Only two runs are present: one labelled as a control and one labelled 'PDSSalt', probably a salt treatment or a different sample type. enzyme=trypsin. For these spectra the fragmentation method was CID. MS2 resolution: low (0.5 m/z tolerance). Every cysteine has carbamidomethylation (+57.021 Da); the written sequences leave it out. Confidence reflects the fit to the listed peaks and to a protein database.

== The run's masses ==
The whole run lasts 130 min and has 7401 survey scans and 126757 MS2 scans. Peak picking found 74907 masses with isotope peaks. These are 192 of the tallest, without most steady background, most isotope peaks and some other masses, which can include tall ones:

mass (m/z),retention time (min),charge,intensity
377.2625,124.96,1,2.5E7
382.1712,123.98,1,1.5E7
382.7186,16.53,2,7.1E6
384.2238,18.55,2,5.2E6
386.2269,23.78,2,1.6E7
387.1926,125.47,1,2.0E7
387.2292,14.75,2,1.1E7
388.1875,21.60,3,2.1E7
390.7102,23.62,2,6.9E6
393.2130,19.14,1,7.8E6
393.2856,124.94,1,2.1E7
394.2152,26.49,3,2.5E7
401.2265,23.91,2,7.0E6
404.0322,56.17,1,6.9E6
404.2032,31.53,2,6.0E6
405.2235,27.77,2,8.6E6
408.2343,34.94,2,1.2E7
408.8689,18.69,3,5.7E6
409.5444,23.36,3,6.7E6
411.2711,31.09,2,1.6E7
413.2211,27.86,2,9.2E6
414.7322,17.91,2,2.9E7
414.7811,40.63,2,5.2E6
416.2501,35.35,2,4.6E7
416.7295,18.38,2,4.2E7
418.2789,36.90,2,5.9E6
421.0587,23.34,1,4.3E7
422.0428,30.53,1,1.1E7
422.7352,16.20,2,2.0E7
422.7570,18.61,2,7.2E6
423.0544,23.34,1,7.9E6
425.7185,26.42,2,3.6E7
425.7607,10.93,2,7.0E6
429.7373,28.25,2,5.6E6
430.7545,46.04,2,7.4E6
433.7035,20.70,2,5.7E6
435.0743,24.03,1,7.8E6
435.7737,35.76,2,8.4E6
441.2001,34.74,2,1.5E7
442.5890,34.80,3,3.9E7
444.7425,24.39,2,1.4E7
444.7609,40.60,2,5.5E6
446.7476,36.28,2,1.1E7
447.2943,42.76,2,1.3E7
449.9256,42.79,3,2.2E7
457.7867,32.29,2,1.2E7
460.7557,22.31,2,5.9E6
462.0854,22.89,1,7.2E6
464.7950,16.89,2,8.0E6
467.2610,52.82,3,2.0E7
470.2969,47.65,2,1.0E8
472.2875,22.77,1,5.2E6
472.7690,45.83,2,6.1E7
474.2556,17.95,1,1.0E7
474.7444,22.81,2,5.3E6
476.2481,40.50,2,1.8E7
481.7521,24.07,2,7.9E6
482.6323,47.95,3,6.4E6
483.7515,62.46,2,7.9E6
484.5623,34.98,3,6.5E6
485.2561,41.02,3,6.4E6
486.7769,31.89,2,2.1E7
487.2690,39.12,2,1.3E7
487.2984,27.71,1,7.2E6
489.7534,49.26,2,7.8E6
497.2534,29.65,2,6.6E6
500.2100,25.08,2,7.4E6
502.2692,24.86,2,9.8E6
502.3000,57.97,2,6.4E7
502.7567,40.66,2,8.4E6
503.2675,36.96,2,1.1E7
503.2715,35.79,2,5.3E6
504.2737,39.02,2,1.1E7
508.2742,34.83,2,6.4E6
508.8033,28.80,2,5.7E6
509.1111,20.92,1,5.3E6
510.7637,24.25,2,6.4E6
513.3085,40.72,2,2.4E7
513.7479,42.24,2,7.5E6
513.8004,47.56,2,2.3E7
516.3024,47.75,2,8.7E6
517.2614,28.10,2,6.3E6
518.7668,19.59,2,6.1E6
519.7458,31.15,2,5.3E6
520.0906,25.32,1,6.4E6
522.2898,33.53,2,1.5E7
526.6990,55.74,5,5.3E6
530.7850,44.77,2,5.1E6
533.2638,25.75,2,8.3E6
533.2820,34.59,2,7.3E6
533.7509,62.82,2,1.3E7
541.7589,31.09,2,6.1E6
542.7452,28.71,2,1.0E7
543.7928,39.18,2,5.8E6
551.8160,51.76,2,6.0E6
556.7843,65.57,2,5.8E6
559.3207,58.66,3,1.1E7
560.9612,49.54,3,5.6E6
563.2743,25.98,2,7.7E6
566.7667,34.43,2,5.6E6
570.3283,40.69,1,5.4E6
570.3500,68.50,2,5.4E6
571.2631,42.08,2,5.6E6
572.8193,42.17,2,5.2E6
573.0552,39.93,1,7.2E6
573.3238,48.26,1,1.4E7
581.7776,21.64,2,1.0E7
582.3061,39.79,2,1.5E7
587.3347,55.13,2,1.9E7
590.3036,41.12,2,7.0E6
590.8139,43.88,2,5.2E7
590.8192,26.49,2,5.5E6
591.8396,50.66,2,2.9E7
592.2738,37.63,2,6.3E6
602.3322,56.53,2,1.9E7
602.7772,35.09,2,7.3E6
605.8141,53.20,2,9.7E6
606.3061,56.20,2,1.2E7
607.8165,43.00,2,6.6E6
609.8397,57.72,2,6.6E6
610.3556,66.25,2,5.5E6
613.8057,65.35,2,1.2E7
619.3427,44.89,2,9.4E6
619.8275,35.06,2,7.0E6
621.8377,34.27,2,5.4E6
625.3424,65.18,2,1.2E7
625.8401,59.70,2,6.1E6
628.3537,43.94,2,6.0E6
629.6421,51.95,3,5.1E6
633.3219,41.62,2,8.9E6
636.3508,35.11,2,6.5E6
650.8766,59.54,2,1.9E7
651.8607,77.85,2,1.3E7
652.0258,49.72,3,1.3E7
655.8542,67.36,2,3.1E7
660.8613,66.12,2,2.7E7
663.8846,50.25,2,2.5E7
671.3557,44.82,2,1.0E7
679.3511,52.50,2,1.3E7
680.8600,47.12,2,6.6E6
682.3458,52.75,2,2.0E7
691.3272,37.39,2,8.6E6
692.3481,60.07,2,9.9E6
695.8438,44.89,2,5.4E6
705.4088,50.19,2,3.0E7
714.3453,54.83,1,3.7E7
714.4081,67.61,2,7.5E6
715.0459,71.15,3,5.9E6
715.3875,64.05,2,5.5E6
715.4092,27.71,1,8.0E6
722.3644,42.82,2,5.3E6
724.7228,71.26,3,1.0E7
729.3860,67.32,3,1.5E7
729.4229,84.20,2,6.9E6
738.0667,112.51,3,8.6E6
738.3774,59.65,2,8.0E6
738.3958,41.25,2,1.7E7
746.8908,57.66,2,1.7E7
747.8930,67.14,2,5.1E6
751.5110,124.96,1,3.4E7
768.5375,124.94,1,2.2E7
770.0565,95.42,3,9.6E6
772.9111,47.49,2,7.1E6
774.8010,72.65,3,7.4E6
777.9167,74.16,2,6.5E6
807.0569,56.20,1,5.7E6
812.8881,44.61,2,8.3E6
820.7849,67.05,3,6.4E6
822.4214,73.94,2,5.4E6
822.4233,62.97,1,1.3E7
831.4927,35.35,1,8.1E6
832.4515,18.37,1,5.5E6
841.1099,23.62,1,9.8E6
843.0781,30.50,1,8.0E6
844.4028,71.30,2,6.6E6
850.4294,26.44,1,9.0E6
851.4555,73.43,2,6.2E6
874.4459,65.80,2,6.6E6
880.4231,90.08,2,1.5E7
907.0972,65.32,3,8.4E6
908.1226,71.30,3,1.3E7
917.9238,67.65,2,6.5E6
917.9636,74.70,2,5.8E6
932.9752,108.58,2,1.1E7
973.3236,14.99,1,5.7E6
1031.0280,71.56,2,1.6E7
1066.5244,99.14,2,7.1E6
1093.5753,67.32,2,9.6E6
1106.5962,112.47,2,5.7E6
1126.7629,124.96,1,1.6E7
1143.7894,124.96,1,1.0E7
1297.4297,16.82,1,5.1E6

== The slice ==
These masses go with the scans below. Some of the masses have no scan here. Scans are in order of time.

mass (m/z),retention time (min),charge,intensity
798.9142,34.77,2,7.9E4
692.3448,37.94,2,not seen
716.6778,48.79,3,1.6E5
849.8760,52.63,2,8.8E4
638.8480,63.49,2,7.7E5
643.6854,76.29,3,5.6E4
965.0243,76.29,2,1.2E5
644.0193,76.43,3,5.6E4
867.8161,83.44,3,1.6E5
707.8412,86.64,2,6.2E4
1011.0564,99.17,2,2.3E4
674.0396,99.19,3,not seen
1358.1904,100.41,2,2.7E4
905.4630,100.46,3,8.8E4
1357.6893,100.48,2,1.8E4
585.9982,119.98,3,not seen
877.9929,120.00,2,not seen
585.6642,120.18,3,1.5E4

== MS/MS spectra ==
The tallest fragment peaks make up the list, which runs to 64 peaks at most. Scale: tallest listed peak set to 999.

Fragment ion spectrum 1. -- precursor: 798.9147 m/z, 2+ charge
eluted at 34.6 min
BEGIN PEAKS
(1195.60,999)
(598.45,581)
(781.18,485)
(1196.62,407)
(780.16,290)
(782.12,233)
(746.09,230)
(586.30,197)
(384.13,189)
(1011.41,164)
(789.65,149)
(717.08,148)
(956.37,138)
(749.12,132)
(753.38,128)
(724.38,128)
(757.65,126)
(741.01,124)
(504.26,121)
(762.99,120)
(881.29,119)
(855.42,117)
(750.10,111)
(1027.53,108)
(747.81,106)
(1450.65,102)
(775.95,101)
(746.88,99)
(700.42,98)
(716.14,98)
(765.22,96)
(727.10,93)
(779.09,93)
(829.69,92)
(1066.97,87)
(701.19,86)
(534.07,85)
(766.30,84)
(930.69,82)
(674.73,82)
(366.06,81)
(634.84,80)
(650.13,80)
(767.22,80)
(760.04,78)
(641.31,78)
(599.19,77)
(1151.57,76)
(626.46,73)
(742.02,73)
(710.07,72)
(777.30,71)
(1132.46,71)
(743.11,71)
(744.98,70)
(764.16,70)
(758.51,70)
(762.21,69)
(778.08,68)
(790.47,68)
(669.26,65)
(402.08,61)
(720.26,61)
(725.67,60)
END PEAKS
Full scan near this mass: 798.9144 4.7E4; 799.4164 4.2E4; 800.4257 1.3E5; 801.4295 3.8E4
Interpretation: ASGSVPAATGPDPQTIK, 99%
Identified fragments:
m/z 384.13: b5-H2O
m/z 402.08: b5
m/z 586.30: y5
m/z 598.45: y12++
m/z 641.31: b8
m/z 724.38: b9-H2O
m/z 855.42: y8
m/z 956.37: y9
m/z 1011.41: b12
m/z 1027.53: y10
m/z 1195.60: y12
m/z 1196.62: y12 iso1
m/z 1450.65: b16

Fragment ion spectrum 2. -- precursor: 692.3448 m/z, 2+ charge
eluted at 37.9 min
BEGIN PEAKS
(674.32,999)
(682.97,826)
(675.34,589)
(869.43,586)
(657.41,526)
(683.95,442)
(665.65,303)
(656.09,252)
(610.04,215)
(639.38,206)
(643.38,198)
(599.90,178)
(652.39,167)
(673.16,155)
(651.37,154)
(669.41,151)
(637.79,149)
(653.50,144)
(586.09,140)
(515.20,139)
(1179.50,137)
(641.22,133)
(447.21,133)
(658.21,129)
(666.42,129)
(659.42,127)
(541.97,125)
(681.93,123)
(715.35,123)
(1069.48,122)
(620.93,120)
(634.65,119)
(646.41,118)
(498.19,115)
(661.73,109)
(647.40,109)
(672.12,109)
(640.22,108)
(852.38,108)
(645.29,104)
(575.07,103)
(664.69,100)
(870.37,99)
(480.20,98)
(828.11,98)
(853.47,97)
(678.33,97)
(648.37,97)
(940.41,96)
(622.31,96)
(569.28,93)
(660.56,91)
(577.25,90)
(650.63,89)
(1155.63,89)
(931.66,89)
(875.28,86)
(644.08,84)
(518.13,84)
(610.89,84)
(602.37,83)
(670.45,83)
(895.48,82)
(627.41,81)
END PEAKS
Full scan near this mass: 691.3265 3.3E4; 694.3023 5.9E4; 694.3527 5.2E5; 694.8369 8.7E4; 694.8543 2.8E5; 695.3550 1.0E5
Interpretation: LNSSEGEFVVSSK with an M+1 precursor, 30%
Identified fragments:
m/z 682.97: prec-H2O++
m/z 852.38: y8
m/z 1155.63: y11

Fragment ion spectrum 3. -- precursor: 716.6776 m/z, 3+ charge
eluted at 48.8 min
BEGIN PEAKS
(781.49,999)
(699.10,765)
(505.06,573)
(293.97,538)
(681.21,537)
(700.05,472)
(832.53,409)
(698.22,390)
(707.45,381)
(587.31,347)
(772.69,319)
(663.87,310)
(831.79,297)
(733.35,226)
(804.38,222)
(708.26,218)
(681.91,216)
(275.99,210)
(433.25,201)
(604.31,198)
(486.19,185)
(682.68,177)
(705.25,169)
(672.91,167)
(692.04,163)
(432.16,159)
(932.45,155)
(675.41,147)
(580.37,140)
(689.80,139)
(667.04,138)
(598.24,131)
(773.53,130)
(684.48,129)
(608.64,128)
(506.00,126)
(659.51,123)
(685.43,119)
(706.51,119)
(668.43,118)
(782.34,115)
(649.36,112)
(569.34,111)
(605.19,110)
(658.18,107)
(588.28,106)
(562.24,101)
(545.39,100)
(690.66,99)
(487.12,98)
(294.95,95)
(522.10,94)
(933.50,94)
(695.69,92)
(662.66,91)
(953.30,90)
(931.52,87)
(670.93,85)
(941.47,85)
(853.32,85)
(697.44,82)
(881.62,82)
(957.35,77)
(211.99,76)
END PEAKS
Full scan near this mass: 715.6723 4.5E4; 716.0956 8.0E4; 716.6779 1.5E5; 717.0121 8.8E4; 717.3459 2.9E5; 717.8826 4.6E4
Interpretation: DKIETPEQFQQAEDTVNR, 99%
Identified fragments:
m/z 486.19: b4
m/z 587.31: b5
m/z 588.28: b5 iso1
m/z 604.31: y5
m/z 663.87: b11-H2O++
m/z 668.43: y11++
m/z 672.91: b11++
m/z 733.35: y6
m/z 781.49: y13++
m/z 804.38: y7
m/z 932.45: y8
m/z 933.50: y8 iso1
m/z 941.47: b8
m/z 953.30: y16++

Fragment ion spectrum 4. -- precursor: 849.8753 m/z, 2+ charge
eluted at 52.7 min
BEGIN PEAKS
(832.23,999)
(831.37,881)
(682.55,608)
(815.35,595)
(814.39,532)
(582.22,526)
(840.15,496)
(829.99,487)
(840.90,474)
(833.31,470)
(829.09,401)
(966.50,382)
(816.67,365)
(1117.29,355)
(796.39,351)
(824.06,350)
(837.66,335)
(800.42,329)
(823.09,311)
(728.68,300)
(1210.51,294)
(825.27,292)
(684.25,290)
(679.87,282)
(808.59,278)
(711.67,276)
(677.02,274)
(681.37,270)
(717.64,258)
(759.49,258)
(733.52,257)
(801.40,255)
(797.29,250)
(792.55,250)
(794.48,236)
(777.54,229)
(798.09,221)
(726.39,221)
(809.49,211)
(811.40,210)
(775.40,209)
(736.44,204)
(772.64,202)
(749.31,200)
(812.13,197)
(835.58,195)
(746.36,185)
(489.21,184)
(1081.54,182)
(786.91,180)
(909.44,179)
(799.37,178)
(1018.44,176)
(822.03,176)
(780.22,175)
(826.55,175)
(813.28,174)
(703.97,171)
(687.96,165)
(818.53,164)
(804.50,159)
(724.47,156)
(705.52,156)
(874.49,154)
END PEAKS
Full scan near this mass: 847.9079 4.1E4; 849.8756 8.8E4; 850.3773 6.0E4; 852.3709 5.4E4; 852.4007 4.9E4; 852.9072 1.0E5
Interpretation: SCQLEDGDIVCFQK, 99%
Identified fragments:
m/z 489.21: b4
m/z 582.22: y4
m/z 681.37: y5
m/z 726.39: y12++
m/z 794.48: y6
m/z 840.90: prec-H2O++
m/z 909.44: y7
m/z 966.50: y8
m/z 1018.44: b9
m/z 1081.54: y9
m/z 1117.29: b10
m/z 1210.51: y10

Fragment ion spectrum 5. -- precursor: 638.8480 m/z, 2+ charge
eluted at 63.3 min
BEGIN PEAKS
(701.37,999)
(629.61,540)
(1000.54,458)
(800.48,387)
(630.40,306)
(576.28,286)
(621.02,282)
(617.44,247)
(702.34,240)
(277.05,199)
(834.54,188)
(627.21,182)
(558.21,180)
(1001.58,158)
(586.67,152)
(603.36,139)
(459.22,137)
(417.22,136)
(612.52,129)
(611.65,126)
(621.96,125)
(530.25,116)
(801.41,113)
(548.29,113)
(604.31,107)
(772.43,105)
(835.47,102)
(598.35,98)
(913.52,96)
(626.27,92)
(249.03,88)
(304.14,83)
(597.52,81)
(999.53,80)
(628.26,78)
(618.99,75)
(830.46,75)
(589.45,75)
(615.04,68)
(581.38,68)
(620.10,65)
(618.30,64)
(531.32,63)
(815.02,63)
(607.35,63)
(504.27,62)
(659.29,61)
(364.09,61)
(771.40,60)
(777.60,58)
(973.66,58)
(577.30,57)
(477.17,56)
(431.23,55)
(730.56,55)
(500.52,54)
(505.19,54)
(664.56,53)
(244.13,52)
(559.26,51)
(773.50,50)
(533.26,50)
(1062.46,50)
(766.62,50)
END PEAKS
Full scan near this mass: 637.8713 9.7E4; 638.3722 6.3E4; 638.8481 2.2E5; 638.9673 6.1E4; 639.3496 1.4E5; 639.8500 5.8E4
Interpretation: no peptide assigned

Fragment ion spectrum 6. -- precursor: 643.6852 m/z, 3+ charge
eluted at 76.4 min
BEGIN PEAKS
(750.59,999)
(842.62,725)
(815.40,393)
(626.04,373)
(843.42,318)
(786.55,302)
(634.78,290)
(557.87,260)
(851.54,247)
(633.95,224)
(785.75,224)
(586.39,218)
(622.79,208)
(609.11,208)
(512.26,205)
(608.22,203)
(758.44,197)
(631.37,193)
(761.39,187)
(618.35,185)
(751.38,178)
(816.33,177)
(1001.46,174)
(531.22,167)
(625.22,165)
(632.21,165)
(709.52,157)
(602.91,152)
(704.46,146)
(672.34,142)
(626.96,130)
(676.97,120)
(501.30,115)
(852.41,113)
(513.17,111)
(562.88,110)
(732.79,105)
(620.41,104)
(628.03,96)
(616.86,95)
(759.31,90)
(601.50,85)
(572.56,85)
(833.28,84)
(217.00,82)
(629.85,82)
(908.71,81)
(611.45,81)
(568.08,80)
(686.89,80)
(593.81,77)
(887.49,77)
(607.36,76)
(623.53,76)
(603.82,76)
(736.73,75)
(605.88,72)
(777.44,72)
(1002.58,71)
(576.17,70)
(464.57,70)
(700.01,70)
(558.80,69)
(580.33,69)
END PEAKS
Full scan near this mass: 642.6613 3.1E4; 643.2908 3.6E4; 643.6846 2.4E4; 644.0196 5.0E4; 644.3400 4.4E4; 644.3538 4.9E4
Interpretation: ANNLVFVSGVLGLNPETGK, 90%
Identified fragments:
m/z 501.30: b10++
m/z 512.26: b5
m/z 531.22: y5
m/z 557.87: b11++
m/z 586.39: y12++ or b12++
m/z 631.37: a6
m/z 633.95: b13-H2O++
m/z 700.01: b14++
m/z 709.52: y14++
m/z 758.44: b7 or y7
m/z 815.40: y8
m/z 816.33: y8 iso1
m/z 1001.46: b10
m/z 1002.58: b10 iso1

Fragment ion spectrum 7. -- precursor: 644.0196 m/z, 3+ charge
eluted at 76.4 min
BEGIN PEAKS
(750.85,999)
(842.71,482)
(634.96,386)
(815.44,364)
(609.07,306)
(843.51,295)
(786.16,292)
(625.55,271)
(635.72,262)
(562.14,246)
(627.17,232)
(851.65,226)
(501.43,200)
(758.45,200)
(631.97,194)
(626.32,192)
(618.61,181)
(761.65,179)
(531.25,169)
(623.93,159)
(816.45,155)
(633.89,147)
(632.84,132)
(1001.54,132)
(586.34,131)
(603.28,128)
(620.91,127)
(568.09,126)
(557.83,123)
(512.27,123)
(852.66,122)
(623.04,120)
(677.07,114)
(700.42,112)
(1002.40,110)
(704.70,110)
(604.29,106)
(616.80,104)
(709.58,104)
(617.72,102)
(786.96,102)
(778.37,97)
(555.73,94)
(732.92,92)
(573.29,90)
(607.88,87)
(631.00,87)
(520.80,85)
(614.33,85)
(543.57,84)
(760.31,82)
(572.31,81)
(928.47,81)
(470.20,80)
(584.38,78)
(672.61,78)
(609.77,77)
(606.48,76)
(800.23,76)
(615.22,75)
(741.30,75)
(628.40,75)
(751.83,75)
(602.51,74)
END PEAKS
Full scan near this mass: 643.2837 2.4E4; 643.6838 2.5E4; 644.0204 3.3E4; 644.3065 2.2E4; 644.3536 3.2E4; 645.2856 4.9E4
Interpretation: ANNLVFVSGVLGLNPETGK with an M+1 precursor, 85%
Identified fragments:
m/z 501.43: b10++
m/z 512.27: b5
m/z 531.25: y5
m/z 557.83: b11++
m/z 586.34: y12++ or b12++
m/z 709.58: y14++
m/z 758.45: y7 or b7
m/z 815.44: y8
m/z 816.45: y8 iso1
m/z 928.47: y9
m/z 1001.54: b10

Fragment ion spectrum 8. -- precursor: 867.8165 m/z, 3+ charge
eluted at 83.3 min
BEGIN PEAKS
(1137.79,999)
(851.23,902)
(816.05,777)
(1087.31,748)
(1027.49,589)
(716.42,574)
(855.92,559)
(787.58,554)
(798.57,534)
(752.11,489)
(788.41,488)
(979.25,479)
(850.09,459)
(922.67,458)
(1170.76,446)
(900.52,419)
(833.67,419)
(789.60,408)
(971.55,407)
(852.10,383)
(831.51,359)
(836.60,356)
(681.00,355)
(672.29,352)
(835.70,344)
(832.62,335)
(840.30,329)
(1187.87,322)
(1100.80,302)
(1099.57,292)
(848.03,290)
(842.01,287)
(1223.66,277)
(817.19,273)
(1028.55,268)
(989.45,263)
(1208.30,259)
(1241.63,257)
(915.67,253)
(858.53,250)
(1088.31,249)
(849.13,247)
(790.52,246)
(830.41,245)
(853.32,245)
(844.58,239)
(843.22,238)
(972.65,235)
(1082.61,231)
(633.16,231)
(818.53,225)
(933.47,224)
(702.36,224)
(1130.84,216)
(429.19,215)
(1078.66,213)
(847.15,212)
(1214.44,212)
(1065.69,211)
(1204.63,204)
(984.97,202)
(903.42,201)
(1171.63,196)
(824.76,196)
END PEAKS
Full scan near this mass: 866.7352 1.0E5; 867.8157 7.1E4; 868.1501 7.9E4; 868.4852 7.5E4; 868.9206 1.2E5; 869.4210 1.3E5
Interpretation: (ac)-ATLTSELLRPVHAAQALDEAALLR, 99%
Identified fragments:
m/z 429.19: b4
m/z 672.29: y6
m/z 681.00: b12++
m/z 716.42: b13++
m/z 752.11: b14++
m/z 787.58: y7
m/z 816.05: b15++
m/z 830.41: y23+++
m/z 900.52: y8
m/z 922.67: y17++
m/z 971.55: y9
m/z 972.65: y9 iso1
m/z 979.25: y18++
m/z 1027.49: b9
m/z 1028.55: b9 iso1
m/z 1065.69: b20++
m/z 1082.61: y10-NH3
m/z 1087.31: y20++
m/z 1099.57: y10
m/z 1137.79: y21++
m/z 1170.76: y11
m/z 1171.63: y11 iso1
m/z 1214.44: b23++
m/z 1223.66: b11
m/z 1241.63: y12

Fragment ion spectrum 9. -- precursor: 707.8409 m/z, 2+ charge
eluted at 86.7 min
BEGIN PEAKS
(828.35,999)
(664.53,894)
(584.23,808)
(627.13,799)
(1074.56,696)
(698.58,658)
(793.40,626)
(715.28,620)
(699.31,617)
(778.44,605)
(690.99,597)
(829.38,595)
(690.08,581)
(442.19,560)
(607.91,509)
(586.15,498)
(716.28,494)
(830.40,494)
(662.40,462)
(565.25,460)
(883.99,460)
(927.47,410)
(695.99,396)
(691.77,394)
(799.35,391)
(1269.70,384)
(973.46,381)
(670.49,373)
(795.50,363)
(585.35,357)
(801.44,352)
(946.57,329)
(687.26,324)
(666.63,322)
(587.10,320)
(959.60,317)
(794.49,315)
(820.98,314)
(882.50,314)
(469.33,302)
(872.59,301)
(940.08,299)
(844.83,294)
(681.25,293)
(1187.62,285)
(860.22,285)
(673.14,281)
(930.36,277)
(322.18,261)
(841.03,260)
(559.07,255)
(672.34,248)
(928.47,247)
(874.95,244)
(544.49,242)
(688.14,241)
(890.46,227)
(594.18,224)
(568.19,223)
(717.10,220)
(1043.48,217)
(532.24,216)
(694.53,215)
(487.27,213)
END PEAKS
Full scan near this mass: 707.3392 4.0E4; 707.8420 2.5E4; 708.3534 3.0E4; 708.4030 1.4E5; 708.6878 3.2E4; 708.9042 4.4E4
Interpretation: unassigned

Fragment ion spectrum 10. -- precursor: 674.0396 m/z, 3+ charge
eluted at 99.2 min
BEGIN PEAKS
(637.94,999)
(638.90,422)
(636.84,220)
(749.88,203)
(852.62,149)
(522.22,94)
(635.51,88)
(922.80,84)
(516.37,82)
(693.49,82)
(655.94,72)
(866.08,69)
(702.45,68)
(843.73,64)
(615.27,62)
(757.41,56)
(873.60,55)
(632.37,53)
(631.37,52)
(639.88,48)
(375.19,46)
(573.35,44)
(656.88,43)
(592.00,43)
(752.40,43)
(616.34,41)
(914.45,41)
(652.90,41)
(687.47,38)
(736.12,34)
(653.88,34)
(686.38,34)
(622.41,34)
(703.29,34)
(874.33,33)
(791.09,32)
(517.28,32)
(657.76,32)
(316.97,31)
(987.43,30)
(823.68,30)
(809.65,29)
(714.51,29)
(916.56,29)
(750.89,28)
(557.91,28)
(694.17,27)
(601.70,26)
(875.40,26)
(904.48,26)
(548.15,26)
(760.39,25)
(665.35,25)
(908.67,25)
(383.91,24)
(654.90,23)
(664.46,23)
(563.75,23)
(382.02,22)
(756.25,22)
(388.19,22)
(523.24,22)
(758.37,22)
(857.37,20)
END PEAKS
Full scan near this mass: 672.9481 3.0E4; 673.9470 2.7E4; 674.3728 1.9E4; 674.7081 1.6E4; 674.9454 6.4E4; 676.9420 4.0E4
Interpretation: GMGAPLATVAAFNALLFTVR, 90%
Identified fragments:
m/z 316.97: b4
m/z 375.19: y3
m/z 522.22: y4
m/z 523.24: y4 iso1
m/z 635.51: y5
m/z 636.84: b14++
m/z 693.49: b15++
m/z 749.88: b16++
m/z 852.62: y16++

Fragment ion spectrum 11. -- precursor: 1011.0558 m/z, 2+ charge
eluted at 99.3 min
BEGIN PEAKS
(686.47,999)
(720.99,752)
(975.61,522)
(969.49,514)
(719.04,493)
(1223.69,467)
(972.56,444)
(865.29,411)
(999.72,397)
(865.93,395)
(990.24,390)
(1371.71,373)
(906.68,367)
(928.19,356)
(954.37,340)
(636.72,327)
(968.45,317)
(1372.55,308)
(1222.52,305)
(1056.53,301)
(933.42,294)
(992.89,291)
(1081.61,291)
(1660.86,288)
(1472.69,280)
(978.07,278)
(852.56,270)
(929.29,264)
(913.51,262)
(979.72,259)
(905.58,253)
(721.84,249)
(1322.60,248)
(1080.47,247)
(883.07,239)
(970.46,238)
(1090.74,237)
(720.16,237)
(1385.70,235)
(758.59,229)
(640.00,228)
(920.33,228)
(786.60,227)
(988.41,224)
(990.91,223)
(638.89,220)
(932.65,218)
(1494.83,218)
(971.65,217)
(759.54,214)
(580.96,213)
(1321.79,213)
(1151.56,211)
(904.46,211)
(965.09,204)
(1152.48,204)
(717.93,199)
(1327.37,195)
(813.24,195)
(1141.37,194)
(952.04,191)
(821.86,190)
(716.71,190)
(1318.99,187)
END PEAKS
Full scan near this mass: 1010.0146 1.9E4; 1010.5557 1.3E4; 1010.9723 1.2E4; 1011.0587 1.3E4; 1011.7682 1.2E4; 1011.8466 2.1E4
Interpretation: GMGAPLATVAAFNALLFTVR with an M+1 precursor, 60%
Identified fragments:
m/z 852.56: y16++
m/z 933.42: y8
m/z 1080.47: y9
m/z 1151.56: y10
m/z 1222.52: y11
m/z 1321.79: y12
m/z 1385.70: b15

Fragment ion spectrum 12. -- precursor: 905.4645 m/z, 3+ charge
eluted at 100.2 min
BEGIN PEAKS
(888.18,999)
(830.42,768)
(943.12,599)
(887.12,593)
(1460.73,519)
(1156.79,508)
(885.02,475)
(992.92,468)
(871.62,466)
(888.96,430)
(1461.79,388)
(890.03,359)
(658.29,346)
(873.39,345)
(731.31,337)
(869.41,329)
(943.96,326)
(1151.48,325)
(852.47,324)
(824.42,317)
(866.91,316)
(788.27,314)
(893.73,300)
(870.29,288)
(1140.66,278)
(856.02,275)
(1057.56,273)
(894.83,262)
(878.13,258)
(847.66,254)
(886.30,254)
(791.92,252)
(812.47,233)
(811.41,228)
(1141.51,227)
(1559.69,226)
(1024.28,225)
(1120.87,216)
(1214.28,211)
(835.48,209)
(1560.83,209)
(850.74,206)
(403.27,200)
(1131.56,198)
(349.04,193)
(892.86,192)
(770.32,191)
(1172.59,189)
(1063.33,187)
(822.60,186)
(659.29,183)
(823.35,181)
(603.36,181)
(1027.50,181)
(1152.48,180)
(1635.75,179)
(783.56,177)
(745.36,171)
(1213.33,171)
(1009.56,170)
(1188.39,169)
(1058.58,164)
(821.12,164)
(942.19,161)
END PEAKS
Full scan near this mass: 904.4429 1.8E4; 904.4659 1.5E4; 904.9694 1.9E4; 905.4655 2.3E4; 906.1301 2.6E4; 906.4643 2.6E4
Interpretation: ILLLDEATSALDADSENIVQEALDR, 99%
Identified fragments:
m/z 403.27: y3
m/z 603.36: y5
m/z 731.31: y6
m/z 788.27: y14++
m/z 812.47: y7-H2O
m/z 830.42: y7
m/z 835.48: y15-H2O++
m/z 869.41: b8
m/z 886.30: b17++
m/z 943.12: b18++
m/z 992.92: b19++
m/z 1009.56: y19++ or b10-H2O
m/z 1027.50: b10
m/z 1057.56: y9
m/z 1058.58: y9 iso1
m/z 1131.56: y21++
m/z 1140.66: b11
m/z 1141.51: b11 iso1
m/z 1156.79: b22++
m/z 1188.39: y22++
m/z 1213.33: b23++

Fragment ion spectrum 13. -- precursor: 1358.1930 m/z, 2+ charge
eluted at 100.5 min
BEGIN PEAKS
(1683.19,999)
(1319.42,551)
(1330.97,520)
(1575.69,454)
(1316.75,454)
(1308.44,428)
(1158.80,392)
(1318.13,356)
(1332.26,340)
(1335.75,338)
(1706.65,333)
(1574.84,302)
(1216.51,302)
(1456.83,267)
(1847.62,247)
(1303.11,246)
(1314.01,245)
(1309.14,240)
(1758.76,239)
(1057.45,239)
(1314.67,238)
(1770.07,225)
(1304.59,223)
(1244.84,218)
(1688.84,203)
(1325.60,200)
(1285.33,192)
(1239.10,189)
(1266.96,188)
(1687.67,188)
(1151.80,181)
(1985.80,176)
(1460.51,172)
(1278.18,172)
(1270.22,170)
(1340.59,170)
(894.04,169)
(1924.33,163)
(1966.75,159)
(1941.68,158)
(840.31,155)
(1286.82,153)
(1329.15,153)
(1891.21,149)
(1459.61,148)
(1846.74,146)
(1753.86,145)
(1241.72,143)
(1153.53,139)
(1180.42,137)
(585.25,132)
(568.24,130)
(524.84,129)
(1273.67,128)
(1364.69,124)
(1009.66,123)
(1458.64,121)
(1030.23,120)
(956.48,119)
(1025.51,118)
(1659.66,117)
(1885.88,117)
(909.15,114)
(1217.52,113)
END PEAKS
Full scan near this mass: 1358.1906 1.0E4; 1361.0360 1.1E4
Interpretation: ILLLDEATSALDADSENIVQEALDR with an M+1 precursor, 65%
Identified fragments:
m/z 568.24: b5
m/z 585.25: y5-H2O
m/z 956.48: b9
m/z 1009.66: y19++ or b10-H2O
m/z 1057.45: y9
m/z 1244.84: y23++
m/z 1273.67: y11
m/z 1459.61: y13
m/z 1574.84: y14
m/z 1687.67: y15
m/z 1688.84: y15 iso1
m/z 1753.86: b17-H2O
m/z 1758.76: y16

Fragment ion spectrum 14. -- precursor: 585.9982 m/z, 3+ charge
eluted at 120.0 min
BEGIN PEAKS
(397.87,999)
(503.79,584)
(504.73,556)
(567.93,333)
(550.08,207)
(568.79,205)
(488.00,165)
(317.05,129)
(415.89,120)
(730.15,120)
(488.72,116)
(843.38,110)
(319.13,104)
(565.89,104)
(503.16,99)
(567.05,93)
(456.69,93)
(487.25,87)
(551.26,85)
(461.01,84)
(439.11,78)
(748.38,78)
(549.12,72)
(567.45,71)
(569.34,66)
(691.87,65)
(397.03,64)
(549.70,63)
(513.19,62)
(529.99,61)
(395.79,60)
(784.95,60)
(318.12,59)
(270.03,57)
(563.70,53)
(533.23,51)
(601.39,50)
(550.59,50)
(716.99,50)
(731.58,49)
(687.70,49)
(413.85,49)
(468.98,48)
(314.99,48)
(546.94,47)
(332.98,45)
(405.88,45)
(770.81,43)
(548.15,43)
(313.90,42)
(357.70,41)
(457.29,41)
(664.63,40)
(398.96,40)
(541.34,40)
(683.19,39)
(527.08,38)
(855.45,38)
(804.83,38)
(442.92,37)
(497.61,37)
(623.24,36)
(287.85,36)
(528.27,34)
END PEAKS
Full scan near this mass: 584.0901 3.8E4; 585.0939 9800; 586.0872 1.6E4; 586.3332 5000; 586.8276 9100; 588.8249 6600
Interpretation: DADVVIEAVIEDLLLK with an M+1 precursor, 55%
Identified fragments:
m/z 456.69: b9++
m/z 601.39: y5
m/z 843.38: y7

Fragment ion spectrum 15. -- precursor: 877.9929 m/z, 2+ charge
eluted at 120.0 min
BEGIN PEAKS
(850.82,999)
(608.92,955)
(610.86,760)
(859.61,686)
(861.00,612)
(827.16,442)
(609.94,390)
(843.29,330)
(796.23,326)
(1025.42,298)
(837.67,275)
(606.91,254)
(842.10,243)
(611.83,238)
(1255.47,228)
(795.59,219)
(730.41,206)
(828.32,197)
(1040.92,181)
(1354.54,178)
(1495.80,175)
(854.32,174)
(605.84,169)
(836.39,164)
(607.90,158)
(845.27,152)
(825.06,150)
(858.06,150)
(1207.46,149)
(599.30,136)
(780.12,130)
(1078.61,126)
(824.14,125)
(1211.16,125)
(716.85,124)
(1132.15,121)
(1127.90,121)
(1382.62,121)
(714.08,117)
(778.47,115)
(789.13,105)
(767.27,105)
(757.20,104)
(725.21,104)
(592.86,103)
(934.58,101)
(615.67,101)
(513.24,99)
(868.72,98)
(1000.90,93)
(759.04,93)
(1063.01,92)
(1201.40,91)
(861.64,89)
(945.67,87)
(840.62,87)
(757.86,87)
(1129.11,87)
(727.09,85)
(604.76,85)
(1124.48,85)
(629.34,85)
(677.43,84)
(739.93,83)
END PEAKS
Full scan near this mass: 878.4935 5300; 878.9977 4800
Interpretation: DADVVIEAVIEDLLLK, 90%
Identified fragments:
m/z 730.41: y6
m/z 843.29: y7
m/z 868.72: prec-H2O++
m/z 1025.42: b10
m/z 1124.48: y10-H2O
m/z 1255.47: y11
m/z 1354.54: y12
m/z 1382.62: b13
m/z 1495.80: b14

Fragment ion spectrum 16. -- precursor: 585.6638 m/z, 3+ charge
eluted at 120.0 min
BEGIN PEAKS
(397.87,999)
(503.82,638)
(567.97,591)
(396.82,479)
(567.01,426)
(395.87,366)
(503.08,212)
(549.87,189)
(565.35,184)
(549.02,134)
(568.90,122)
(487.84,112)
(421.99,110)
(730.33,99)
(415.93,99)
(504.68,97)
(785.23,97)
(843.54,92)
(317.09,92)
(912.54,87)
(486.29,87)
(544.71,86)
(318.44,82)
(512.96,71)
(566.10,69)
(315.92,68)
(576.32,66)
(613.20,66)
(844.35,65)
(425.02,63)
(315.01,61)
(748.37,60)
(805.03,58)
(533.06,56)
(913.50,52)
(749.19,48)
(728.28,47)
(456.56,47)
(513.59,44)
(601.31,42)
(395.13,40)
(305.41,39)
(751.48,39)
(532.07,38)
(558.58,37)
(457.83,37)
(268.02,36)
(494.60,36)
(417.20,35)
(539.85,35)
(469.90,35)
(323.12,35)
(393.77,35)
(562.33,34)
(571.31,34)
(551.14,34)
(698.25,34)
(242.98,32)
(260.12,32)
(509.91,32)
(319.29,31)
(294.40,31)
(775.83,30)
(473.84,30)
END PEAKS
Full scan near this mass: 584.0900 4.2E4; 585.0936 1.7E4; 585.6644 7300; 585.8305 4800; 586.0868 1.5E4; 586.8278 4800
Interpretation: DADVVIEAVIEDLLLK, 90%
Identified fragments:
m/z 260.12: y2
m/z 486.29: y4
m/z 601.31: y5
m/z 613.20: b6
m/z 730.33: y6
m/z 785.23: y14++
m/z 843.54: y7
m/z 844.35: y7 iso1
m/z 912.54: b9
m/z 913.50: b9 iso1

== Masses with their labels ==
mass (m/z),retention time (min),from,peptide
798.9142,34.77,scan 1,ASGSVPAATGPDPQTIK
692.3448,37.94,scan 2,LNSSEGEFVVSSK with an M+1 precursor (only a guess)
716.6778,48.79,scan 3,DKIETPEQFQQAEDTVNR
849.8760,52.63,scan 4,SCQLEDGDIVCFQK
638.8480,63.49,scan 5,no label
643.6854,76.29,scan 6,ANNLVFVSGVLGLNPETGK
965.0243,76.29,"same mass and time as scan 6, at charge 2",ANNLVFVSGVLGLNPETGK
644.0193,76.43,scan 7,ANNLVFVSGVLGLNPETGK with an M+1 precursor
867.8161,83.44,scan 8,(ac)-ATLTSELLRPVHAAQALDEAALLR
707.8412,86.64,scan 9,no label
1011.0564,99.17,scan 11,GMGAPLATVAAFNALLFTVR with an M+1 precursor (uncertain)
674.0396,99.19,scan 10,GMGAPLATVAAFNALLFTVR
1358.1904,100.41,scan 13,ILLLDEATSALDADSENIVQEALDR with an M+1 precursor (uncertain)
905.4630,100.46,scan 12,ILLLDEATSALDADSENIVQEALDR
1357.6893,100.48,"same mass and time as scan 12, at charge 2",ILLLDEATSALDADSENIVQEALDR
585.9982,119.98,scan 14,DADVVIEAVIEDLLLK with an M+1 precursor (uncertain)
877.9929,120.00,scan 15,DADVVIEAVIEDLLLK
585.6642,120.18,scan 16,DADVVIEAVIEDLLLK